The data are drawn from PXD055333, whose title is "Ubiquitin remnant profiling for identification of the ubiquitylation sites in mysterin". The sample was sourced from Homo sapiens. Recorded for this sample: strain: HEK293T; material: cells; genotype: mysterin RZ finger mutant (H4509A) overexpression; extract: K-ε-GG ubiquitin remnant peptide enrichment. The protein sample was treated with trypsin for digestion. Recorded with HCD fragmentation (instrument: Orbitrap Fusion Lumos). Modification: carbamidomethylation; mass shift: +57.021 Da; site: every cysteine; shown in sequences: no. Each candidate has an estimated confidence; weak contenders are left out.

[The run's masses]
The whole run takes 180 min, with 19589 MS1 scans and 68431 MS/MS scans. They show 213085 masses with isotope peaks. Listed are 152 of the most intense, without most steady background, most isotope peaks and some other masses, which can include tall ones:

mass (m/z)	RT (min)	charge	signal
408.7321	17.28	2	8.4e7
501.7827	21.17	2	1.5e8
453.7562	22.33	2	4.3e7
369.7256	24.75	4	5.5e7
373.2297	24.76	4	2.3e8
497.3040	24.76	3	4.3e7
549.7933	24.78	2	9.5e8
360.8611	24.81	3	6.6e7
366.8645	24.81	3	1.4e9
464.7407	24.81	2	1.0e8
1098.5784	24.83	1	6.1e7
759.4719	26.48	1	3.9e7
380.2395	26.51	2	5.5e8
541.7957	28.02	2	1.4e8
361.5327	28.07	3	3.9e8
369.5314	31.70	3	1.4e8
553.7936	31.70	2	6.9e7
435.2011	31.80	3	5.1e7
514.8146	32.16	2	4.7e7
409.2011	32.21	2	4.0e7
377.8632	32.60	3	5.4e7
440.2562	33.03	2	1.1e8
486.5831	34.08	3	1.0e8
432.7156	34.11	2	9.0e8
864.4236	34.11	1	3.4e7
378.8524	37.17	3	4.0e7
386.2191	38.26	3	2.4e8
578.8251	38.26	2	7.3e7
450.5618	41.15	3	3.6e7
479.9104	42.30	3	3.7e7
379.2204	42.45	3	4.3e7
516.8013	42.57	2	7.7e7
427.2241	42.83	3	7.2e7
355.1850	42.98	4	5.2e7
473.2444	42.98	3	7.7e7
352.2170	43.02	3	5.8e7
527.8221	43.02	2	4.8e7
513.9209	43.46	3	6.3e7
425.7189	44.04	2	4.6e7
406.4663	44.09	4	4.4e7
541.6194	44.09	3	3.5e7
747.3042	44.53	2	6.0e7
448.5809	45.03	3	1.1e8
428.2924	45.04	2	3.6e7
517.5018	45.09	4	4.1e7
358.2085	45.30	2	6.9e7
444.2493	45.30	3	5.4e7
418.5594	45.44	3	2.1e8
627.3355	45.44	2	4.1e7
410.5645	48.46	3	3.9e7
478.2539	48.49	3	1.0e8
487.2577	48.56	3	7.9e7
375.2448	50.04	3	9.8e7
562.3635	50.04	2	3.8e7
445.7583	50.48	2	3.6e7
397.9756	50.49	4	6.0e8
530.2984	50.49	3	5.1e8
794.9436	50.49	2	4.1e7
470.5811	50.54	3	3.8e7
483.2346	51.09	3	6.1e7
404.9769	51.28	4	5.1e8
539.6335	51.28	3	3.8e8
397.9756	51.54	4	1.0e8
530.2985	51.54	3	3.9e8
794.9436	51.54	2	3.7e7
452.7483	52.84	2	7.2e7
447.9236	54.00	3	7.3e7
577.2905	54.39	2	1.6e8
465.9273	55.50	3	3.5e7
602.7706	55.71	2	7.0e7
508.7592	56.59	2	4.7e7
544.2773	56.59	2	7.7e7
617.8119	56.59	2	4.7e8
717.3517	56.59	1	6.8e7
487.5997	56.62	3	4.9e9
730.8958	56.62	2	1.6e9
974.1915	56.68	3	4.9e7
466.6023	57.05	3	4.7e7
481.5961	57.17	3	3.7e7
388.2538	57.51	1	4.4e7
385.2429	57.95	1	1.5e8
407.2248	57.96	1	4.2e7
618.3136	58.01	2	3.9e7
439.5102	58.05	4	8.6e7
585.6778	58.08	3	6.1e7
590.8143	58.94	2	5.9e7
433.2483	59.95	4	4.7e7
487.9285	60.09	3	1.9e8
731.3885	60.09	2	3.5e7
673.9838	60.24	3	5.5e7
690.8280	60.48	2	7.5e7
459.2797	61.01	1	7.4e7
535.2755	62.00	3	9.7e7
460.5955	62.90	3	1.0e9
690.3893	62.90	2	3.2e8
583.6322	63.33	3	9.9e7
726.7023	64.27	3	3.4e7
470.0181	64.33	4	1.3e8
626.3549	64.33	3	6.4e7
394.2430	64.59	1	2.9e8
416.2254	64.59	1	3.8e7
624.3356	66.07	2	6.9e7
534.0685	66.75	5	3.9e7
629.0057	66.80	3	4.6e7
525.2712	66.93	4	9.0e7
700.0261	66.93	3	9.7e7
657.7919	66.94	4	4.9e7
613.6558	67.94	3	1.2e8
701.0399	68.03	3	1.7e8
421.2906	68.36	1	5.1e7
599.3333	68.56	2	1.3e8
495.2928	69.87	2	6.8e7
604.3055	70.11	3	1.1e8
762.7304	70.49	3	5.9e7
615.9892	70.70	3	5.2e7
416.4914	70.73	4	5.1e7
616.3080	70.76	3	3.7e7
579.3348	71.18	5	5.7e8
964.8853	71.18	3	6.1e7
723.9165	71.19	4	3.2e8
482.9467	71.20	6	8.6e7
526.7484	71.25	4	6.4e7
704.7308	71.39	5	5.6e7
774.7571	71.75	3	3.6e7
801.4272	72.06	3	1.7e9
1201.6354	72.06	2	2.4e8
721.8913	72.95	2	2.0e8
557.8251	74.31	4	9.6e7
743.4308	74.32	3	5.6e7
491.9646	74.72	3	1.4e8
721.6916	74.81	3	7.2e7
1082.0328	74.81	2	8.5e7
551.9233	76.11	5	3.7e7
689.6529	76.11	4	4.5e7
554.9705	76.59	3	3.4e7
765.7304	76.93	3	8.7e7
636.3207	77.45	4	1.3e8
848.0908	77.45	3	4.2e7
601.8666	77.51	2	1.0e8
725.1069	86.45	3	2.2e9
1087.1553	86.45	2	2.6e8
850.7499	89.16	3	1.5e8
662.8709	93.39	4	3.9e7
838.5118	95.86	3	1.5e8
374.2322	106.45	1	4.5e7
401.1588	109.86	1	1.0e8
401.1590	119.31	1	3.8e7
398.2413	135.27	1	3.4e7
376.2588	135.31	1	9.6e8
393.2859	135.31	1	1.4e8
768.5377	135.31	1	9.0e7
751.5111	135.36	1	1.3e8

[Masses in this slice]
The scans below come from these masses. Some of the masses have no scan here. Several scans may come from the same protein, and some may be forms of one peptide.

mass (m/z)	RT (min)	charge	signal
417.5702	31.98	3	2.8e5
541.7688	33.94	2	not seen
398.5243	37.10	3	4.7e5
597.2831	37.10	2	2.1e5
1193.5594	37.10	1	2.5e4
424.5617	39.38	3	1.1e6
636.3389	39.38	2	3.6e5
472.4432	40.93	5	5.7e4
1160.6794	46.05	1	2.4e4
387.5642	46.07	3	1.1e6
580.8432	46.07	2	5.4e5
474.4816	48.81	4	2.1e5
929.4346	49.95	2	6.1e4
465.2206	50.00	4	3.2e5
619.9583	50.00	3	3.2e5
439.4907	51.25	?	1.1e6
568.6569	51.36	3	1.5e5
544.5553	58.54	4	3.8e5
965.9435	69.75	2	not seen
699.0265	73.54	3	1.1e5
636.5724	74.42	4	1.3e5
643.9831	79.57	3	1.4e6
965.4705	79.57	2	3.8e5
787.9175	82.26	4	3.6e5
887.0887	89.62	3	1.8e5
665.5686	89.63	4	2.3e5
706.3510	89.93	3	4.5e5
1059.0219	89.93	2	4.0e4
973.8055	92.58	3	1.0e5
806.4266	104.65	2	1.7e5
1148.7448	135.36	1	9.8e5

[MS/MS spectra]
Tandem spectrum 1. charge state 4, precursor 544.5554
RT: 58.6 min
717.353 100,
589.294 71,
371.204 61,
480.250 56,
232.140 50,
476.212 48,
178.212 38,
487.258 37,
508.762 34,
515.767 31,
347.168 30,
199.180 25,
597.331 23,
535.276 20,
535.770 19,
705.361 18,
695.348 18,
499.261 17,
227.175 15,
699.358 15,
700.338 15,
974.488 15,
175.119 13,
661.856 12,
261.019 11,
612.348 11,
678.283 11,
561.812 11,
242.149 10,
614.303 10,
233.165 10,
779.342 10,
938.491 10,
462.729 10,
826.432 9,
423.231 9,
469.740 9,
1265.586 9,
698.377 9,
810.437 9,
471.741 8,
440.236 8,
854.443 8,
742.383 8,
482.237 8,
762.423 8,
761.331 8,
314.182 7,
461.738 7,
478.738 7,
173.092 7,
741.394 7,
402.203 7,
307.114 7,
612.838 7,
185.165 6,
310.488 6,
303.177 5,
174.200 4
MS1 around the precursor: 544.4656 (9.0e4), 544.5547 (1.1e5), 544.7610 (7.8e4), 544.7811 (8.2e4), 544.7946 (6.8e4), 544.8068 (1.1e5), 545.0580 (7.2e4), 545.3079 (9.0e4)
Match: LILQGQLSEAALQK[GG]QHQR [0.99]
Annotation: 175.119 [y1], 199.180 [a2], 227.175 [b2], 303.177 [y2], 440.236 [y3], 469.740 [y6²⁺], 561.812 [y8²⁺], 597.331 [y9²⁺], 661.856 [y10²⁺], 705.361 [y11²⁺], 810.437 [y5], 854.443 [y14²⁺], 938.491 [y6]

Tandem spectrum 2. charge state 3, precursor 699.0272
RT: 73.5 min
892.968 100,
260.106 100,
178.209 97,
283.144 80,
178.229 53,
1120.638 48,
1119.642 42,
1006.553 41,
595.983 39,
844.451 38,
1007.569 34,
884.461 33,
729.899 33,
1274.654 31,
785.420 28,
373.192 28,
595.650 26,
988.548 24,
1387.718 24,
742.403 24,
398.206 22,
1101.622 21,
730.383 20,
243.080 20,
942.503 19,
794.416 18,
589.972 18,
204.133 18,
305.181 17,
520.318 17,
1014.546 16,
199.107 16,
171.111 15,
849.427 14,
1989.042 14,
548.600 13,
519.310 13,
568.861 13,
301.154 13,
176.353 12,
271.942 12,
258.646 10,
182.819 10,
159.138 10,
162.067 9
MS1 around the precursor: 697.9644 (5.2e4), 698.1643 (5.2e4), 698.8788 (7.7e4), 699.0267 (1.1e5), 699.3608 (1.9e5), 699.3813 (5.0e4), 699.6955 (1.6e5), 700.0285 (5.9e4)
Match: YFPTQALNFAFKDK[GG]YK [0.35]; YFPTQALNFAFKDKYK[GG] [0.35]; YFPTQALNFAFK[GG]DKYK [0.15]
Localization is not certain.
Annotation (best match): 283.144 [a2], 398.206 [int. PTQA], 595.650 [y14³⁺], 595.983 [y14³⁺ iso1], 729.899 [y11²⁺], 785.420 [y12-NH3²⁺], 844.451 [y13²⁺], 884.461 [b14-H2O²⁺], 892.968 [y14²⁺], 942.503 [y6], 1274.654 [y9], 1387.718 [y10]

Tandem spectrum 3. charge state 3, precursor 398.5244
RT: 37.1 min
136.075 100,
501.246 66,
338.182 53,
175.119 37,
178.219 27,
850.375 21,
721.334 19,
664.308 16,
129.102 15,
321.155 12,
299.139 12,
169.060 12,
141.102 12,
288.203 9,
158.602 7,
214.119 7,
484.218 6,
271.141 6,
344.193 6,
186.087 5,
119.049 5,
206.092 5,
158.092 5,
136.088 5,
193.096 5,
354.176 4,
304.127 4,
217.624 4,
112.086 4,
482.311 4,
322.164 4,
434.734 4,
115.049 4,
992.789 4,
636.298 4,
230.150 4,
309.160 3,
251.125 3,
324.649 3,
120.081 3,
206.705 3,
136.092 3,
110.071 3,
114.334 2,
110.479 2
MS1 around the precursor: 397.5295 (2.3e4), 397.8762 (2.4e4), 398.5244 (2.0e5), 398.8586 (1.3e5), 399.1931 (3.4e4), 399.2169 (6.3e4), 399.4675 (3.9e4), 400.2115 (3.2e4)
Match: TK[GG]EGYYYR [0.99]
Annotation: 112.086 [immonium R-NH3], 136.075 [immonium Y], 158.092 [y1-NH3], 175.119 [y1], 251.125 [y3²⁺], 321.155 [y2-NH3], 338.182 [y2], 344.193 [b2], 484.218 [y3-NH3], 501.246 [y3], 664.308 [y4], 721.334 [y5], 850.375 [y6]

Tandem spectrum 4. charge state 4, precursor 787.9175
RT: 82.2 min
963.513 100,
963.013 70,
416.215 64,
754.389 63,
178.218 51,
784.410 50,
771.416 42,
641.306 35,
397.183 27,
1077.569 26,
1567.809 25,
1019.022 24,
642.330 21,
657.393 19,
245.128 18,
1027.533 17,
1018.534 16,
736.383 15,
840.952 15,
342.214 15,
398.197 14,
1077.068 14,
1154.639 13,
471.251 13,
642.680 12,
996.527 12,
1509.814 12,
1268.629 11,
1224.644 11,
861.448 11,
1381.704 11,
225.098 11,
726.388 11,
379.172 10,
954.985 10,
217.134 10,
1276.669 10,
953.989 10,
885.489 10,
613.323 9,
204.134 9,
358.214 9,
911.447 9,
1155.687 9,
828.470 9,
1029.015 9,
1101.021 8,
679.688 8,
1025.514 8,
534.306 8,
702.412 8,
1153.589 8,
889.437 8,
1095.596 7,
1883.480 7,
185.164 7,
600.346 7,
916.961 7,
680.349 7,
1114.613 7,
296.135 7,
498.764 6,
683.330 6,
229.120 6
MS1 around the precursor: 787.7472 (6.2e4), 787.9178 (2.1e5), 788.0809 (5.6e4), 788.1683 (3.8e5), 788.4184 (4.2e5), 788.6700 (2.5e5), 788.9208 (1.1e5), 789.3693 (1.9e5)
Match: HSATPFLK[GG]VEPFLPGHYEVLDLKPN[Deamidated]GK [0.90]
Annotation: 204.134 [y2], 217.134 [int. PF-CO], 225.098 [b2], 229.120 [int. VE], 245.128 [int. PF], 296.135 [b3], 342.214 [int. K[GG]V], 358.214 [int. PFL], 379.172 [b4-H2O], 397.183 [b4], 416.215 [y4], 498.764 [b8²⁺], 641.306 [b6], 657.393 [y6], 736.383 [b7-H2O], 754.389 [b7], 784.410 [y14²⁺], 840.952 [y15²⁺], 963.013 [y17²⁺], 963.513 [y17²⁺ iso1], 996.527 [b8], 1019.022 [y18-NH3²⁺], 1027.533 [y18²⁺], 1077.068 [y19²⁺], 1077.569 [y19²⁺ iso1], 1095.596 [b9], 1224.644 [b10], 1276.669 [y11], 1567.809 [y14]

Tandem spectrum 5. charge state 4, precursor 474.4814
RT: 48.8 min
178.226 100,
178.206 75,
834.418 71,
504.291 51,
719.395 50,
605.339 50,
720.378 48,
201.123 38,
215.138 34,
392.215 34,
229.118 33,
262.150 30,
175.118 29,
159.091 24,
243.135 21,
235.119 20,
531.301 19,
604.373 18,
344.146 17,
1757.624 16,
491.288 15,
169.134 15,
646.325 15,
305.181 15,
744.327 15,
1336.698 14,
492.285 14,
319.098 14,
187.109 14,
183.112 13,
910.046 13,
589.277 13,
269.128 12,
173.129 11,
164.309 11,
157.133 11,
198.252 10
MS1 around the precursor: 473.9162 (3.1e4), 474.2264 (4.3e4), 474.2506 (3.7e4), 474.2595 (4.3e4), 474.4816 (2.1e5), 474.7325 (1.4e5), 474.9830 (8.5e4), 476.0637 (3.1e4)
Match: IESPHPVDWNDTK[GG]SR [0.99]
Annotation: 159.091 [immonium W], 175.118 [y1], 215.138 [a2], 243.135 [b2], 262.150 [y2], 504.291 [y3], 605.339 [y4], 720.378 [y5], 834.418 [y6]

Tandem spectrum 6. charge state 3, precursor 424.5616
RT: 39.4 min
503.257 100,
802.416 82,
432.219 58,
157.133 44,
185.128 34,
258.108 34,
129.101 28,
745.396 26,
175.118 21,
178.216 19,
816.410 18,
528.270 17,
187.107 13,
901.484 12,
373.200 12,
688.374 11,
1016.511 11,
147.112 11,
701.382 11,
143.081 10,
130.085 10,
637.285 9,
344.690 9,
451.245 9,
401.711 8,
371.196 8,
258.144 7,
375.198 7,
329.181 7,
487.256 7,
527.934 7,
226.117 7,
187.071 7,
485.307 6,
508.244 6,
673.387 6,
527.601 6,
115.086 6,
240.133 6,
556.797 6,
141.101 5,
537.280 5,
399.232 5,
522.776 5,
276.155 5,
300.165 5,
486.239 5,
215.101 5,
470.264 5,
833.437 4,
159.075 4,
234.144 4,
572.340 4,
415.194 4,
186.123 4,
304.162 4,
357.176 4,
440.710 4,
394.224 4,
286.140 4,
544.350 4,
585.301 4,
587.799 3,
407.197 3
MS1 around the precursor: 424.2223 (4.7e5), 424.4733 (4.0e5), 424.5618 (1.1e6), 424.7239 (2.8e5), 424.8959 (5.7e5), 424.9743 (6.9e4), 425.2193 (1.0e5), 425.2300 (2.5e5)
Match: LAADVGK[GG]AGAER [0.99]
Annotation: 115.086 [int. AA-CO], 143.081 [int. AA], 157.133 [a2], 159.075 [int. AD-CO], 175.118 [y1], 185.128 [b2], 187.071 [int. AD], 187.107 [int. DV-CO], 215.101 [int. DV], 258.108 [int. AAD], 286.140 [int. ADV], 300.165 [int. GK[GG]], 304.162 [y2], 357.176 [int. AADV], 371.196 [b4], 373.200 [y6²⁺], 375.198 [y3], 399.232 [int. VGK[GG]], 401.711 [y7²⁺], 415.194 [y4-NH3], 432.219 [y4], 451.245 [y8²⁺], 470.264 [b5], 503.257 [y5], 745.396 [y6], 802.416 [y7], 901.484 [y8], 1016.511 [y9]

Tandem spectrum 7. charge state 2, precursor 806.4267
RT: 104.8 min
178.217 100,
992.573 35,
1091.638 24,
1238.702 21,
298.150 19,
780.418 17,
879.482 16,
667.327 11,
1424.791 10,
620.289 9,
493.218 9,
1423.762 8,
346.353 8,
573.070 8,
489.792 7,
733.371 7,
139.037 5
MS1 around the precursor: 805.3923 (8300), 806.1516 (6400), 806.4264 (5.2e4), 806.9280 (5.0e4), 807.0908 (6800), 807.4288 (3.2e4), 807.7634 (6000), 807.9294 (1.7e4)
Match: GMGGAFVLVLYDEIK [0.50]; GMGGAFVLVLYDELK [0.50]
Leucine and isoleucine cannot be told apart here.
Annotation (best match): 620.289 [b7], 667.327 [y5], 733.371 [b8], 780.418 [y6], 879.482 [y7], 992.573 [y8], 1091.638 [y9], 1238.702 [y10], 1423.762 [y13]

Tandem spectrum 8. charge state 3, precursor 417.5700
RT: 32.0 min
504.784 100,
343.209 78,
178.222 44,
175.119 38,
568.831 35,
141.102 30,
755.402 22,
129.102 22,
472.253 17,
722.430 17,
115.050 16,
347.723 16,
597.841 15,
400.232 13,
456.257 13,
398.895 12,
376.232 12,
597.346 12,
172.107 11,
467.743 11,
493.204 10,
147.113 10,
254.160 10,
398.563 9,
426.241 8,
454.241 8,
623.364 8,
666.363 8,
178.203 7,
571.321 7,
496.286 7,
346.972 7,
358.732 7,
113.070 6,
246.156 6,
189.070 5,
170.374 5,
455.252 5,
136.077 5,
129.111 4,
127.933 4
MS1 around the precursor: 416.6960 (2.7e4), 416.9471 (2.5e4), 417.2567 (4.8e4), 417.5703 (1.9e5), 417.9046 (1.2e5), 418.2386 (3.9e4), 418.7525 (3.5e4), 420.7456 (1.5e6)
Match: K[GG]PRPSVEPAR [0.99]
Annotation: 172.107 [y3²⁺], 175.119 [y1], 246.156 [y2], 254.160 [int. PR], 343.209 [y3], 454.241 [y4-H2O], 456.257 [y8²⁺], 472.253 [y4], 504.784 [y9²⁺], 571.321 [y5], 666.363 [int. PRPSVE], 755.402 [y7]

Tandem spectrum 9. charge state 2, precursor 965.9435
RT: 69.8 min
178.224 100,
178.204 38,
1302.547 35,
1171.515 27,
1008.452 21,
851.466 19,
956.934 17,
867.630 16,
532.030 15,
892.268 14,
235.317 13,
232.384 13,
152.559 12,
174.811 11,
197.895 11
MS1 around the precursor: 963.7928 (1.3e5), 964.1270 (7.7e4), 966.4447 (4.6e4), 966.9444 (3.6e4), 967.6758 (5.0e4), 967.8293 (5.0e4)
Match: K[GG]GTDIMYTGTLDCWR [0.60]; none of these [0.40]
Annotation: 956.934 [precursor-H2O²⁺], 1008.452 [y8], 1171.515 [y9], 1302.547 [y10]

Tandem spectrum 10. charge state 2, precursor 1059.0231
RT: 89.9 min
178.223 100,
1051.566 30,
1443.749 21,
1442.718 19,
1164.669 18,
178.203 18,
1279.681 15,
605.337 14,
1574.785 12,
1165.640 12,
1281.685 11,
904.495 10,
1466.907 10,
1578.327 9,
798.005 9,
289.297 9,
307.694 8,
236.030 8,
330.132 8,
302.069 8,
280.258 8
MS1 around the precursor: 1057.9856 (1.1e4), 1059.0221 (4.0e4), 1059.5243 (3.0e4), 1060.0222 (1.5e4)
Match: ITAEEMYDIFGK[GG]YGPIR [0.90]
Annotation: 605.337 [y5], 904.495 [y7], 1051.566 [y8], 1164.669 [y9], 1279.681 [y10], 1442.718 [y11]

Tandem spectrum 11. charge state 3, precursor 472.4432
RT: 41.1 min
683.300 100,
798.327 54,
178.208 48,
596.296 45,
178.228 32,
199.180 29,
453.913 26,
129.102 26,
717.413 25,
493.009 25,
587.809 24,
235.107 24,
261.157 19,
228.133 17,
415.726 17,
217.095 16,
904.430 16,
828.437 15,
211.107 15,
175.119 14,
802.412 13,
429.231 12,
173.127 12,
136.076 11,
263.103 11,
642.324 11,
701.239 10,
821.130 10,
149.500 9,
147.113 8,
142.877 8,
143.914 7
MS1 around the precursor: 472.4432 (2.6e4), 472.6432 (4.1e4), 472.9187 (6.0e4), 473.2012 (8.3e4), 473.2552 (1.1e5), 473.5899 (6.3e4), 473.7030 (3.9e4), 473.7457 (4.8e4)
Match: unassigned

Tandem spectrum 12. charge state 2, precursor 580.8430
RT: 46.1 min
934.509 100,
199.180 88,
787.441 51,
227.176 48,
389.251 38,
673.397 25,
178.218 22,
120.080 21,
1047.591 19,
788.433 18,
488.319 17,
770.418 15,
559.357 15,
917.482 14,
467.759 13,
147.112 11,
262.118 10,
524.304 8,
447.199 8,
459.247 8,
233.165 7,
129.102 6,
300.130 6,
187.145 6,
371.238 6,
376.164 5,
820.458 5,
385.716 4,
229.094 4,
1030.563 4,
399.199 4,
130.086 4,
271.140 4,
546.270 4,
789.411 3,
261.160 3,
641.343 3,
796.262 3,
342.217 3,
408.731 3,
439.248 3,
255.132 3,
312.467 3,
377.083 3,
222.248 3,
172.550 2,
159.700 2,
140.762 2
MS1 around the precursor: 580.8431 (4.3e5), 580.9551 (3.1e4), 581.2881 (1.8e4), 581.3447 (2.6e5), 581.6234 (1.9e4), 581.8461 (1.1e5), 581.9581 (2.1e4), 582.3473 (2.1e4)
Match: ILFNNAVK[GG]K [0.99]
Annotation: 120.080 [immonium F], 129.102 [y1-H2O], 130.086 [y1-NH3], 147.112 [y1], 199.180 [a2], 227.176 [b2], 229.094 [int. NN], 233.165 [int. LF-CO], 261.160 [int. LF], 262.118 [int. FN], 300.130 [int. NNA], 371.238 [y2-H2O], 376.164 [int. FNN], 385.716 [y6-NH3²⁺], 389.251 [y2], 399.199 [int. NNAV], 447.199 [int. FNNA], 459.247 [y7-NH3²⁺], 467.759 [y7²⁺], 488.319 [y3], 524.304 [y8²⁺], 559.357 [y4], 673.397 [y5], 770.418 [y6-NH3], 787.441 [y6], 917.482 [y7-NH3], 934.509 [y7], 1030.563 [y8-NH3], 1047.591 [y8]

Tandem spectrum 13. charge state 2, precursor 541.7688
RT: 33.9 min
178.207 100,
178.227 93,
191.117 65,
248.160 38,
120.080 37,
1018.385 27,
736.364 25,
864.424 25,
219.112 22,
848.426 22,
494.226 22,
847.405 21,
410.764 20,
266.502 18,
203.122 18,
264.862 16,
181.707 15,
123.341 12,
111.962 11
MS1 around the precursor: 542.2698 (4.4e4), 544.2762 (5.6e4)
Match: AFQK[GG]MDTK [0.99]
Annotation: 120.080 [immonium F], 191.117 [a2], 219.112 [b2], 248.160 [y2], 494.226 [y4], 736.364 [y5], 864.424 [y6]

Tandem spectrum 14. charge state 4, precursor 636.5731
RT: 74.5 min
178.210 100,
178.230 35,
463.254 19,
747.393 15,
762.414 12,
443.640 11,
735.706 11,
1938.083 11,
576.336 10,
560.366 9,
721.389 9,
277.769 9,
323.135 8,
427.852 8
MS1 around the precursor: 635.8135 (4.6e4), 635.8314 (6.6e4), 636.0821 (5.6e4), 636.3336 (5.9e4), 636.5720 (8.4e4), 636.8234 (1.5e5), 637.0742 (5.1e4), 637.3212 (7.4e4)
Match: NPQPSHFELPTYQK[GG]WISAASK [0.60]; none of these [0.40]
Annotation: 323.135 [b3-NH3], 463.254 [y5], 576.336 [y6], 747.393 [y12²⁺], 762.414 [y7]

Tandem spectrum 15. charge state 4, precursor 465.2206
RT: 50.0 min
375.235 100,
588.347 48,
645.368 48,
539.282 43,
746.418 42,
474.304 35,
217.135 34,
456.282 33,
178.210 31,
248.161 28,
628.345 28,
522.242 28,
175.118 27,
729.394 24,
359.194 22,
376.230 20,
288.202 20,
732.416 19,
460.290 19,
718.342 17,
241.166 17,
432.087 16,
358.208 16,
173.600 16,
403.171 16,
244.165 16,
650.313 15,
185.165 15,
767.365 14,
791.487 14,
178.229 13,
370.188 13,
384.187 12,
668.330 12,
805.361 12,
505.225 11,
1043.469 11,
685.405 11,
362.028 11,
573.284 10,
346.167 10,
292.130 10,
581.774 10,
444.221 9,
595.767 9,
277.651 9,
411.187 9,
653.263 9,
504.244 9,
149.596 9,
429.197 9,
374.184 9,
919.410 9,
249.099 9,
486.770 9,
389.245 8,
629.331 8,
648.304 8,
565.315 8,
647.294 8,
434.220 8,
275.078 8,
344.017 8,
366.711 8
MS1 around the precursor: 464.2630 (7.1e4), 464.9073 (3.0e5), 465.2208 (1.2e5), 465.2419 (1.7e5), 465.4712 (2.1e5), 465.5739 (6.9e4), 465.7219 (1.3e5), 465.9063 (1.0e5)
Match: K[GG]MQQHFEFEYQTK [0.99]
Annotation: 248.161 [y2], 358.208 [y3-H2O], 359.194 [y3-NH3], 374.184 [b2], 384.187 [b5²⁺], 522.242 [b7²⁺], 539.282 [y4], 595.767 [b8²⁺], 650.313 [y5-H2O], 668.330 [y5], 767.365 [b5], 1043.469 [b7]

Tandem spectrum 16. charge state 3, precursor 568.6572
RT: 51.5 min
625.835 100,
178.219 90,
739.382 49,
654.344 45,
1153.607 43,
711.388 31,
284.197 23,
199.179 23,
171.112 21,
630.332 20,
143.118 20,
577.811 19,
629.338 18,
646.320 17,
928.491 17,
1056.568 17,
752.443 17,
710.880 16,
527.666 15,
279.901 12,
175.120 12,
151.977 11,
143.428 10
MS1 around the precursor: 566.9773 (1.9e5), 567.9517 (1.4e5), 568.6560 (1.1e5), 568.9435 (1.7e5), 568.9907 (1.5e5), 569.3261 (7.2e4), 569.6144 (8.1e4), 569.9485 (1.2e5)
Match: AVLLGPPGAGK[GG]GTQAPR [0.99]
Annotation: 143.118 [a2], 171.112 [b2], 175.120 [y1], 284.197 [b3], 625.835 [y12²⁺], 629.338 [y6], 654.344 [y13²⁺], 710.880 [y14²⁺], 928.491 [y8], 1056.568 [y10], 1153.607 [y11]

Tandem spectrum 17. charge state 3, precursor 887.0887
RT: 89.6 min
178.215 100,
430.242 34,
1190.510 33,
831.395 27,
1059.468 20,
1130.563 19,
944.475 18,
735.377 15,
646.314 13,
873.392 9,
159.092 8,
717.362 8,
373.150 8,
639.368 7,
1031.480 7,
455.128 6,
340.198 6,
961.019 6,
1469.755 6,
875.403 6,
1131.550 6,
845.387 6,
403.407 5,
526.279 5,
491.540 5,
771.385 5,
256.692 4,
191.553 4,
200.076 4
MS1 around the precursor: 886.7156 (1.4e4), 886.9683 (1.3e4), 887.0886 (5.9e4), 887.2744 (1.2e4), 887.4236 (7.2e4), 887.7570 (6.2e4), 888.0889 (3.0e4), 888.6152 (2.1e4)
Match: ADWLSHYWMPK[GG]WINATDPSAR [0.99]
Annotation: 159.092 [immonium W], 340.198 [int. PK[GG]], 373.150 [b3], 430.242 [y4], 526.279 [int. PK[GG]W], 646.314 [y6], 717.362 [y7], 735.377 [y12²⁺], 831.395 [y8], 873.392 [b7], 944.475 [y9], 1031.480 [a8], 1059.468 [b8], 1130.563 [y10], 1190.510 [b9], 1469.755 [y12]

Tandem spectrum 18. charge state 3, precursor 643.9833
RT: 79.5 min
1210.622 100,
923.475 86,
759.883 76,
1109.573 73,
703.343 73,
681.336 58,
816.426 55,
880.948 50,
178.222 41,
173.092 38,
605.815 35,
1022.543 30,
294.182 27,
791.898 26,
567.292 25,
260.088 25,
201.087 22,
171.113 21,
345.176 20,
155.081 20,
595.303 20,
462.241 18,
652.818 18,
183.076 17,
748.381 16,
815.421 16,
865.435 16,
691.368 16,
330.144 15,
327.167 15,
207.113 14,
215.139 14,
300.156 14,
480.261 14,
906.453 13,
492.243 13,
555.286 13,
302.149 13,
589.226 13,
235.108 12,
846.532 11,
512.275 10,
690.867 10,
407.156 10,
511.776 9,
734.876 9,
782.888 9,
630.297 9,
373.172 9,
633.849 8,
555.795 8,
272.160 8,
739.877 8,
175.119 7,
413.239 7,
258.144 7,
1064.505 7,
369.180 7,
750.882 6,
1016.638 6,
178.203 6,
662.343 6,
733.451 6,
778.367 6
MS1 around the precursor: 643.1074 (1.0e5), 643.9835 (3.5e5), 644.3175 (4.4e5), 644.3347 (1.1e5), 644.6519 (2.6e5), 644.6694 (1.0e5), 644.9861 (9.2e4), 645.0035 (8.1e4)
Match: EAFSDGITSVK[GG]NSWFK [0.99]
Annotation: 171.113 [int. GI], 173.092 [a2], 183.076 [b2-H2O], 201.087 [b2], 207.113 [int. FS-CO], 215.139 [int. IT], 235.108 [int. FS], 260.088 [int. SDG], 294.182 [y2], 330.144 [b3-H2O], 373.172 [int. SDGI], 407.156 [int. FSDG], 462.241 [y6²⁺], 480.261 [y3], 511.776 [y7²⁺], 512.275 [y7²⁺ iso1], 555.286 [y8²⁺], 567.292 [y4], 589.226 [b6-H2O], 605.815 [y9²⁺], 630.297 [int. K[GG]NSW], 681.336 [y5], 690.867 [y11²⁺], 691.368 [y11²⁺ iso1], 748.381 [y12²⁺], 782.888 [y13-H2O²⁺], 791.898 [y13²⁺], 865.435 [y14²⁺], 906.453 [y6-NH3], 923.475 [y6], 1022.543 [y7], 1109.573 [y8], 1210.622 [y9]
Probably co-isolated: ATVGILITTIASK, 2+, precursor 644.40. Ions: 272.160 [b3], 733.451 [y7], 846.532 [y8], 1016.638 [y10]

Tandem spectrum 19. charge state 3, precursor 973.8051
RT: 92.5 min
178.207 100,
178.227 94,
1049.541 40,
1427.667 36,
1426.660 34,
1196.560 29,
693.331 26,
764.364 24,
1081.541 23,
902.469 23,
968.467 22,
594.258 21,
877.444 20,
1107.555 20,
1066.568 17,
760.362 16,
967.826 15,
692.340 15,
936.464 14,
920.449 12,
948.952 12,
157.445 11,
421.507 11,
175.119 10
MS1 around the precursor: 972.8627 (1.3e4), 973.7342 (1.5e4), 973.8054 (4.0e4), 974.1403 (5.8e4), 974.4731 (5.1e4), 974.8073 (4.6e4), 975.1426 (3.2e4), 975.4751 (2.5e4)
Match: DTYGVRPLFK[GG]AMTEDGFLAVCSEAK [0.90]
Annotation: 594.258 [y5], 692.340 [b6], 693.331 [y6], 764.364 [y7], 877.444 [y8], 902.469 [b8], 1049.541 [b9], 1081.541 [y10], 1196.560 [y11], 1426.660 [y13], 1427.667 [y13 iso1]

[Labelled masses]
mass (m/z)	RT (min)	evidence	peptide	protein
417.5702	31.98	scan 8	K[GG]PRPSVEPAR	CHTF18
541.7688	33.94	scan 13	AFQK[GG]MDTK	SF3B6
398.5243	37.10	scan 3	TK[GG]EGYYYR	ASNS
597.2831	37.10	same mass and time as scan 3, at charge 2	TK[GG]EGYYYR	ASNS
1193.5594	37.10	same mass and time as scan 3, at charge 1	TK[GG]EGYYYR	ASNS
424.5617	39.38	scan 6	LAADVGK[GG]AGAER	SLC25A5
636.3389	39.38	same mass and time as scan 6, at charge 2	LAADVGK[GG]AGAER	SLC25A5
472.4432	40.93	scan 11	unknown	-
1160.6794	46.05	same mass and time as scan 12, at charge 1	ILFNNAVK[GG]K	ASNS
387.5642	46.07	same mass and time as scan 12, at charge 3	ILFNNAVK[GG]K	ASNS
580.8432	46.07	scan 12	ILFNNAVK[GG]K	ASNS
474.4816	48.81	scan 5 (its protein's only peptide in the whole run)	IESPHPVDWNDTK[GG]SR	DHX36 (rests on one peptide)
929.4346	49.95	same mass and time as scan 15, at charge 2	K[GG]MQQHFEFEYQTK	ASNS
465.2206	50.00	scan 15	K[GG]MQQHFEFEYQTK	ASNS
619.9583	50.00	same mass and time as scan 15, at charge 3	K[GG]MQQHFEFEYQTK	ASNS
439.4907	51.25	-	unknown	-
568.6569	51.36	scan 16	AVLLGPPGAGK[GG]GTQAPR	AK2
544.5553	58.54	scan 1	LILQGQLSEAALQK[GG]QHQR	GDAP2
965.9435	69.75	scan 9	K[GG]GTDIMYTGTLDCWR (uncertain)	SLC25A5, if the peptide is right
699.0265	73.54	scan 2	YFPTQALNFAFKDK[GG]YK (site uncertain)	SLC25A5 (or a close relative)
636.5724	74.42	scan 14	NPQPSHFELPTYQK[GG]WISAASK (uncertain)	SMG8, if the peptide is right
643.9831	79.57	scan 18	EAFSDGITSVK[GG]NSWFK	ASNS
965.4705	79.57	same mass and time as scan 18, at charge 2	EAFSDGITSVK[GG]NSWFK	ASNS
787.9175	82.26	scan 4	HSATPFLK[GG]VEPFLPGHYEVLDLKPN[Deamidated]GK	ASNS
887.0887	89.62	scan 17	ADWLSHYWMPK[GG]WINATDPSAR	ASNS
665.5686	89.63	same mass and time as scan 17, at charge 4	ADWLSHYWMPK[GG]WINATDPSAR	ASNS
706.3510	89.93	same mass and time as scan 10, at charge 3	ITAEEMYDIFGK[GG]YGPIR	SF3B6
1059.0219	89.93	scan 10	ITAEEMYDIFGK[GG]YGPIR	SF3B6
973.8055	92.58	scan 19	DTYGVRPLFK[GG]AMTEDGFLAVCSEAK	ASNS
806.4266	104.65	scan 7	GMGGAFVLVLYDEIK (I or L uncertain)	SLC25A5 (or a close relative)
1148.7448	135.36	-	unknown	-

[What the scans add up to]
- Scans 2, 6 and 7: 3 peptides of ADP/ATP translocase 2 (SLC25A5, P05141). These scans cover residues 81-96, 141-152 and 281-295 of its 298 residues. 2 of the peptides could also come from a close relative. Scan 9 may belong here too.
- Scans 3, 4, 12, 15, 17, 18 and 19: 7 peptides of Asparagine synthetase [glutamine-hydrolyzing] (ASNS, P08243). These scans cover residues 83-95, 138-162, 169-195, 237-245, 468-483, 512-519 and 530-550 of its 561 residues.
- Scans 10 and 13: 2 peptides of Splicing factor 3B subunit 6 (SF3B6, Q9Y3B4). These scans cover residues 30-46 and 97-104 of its 125 residues.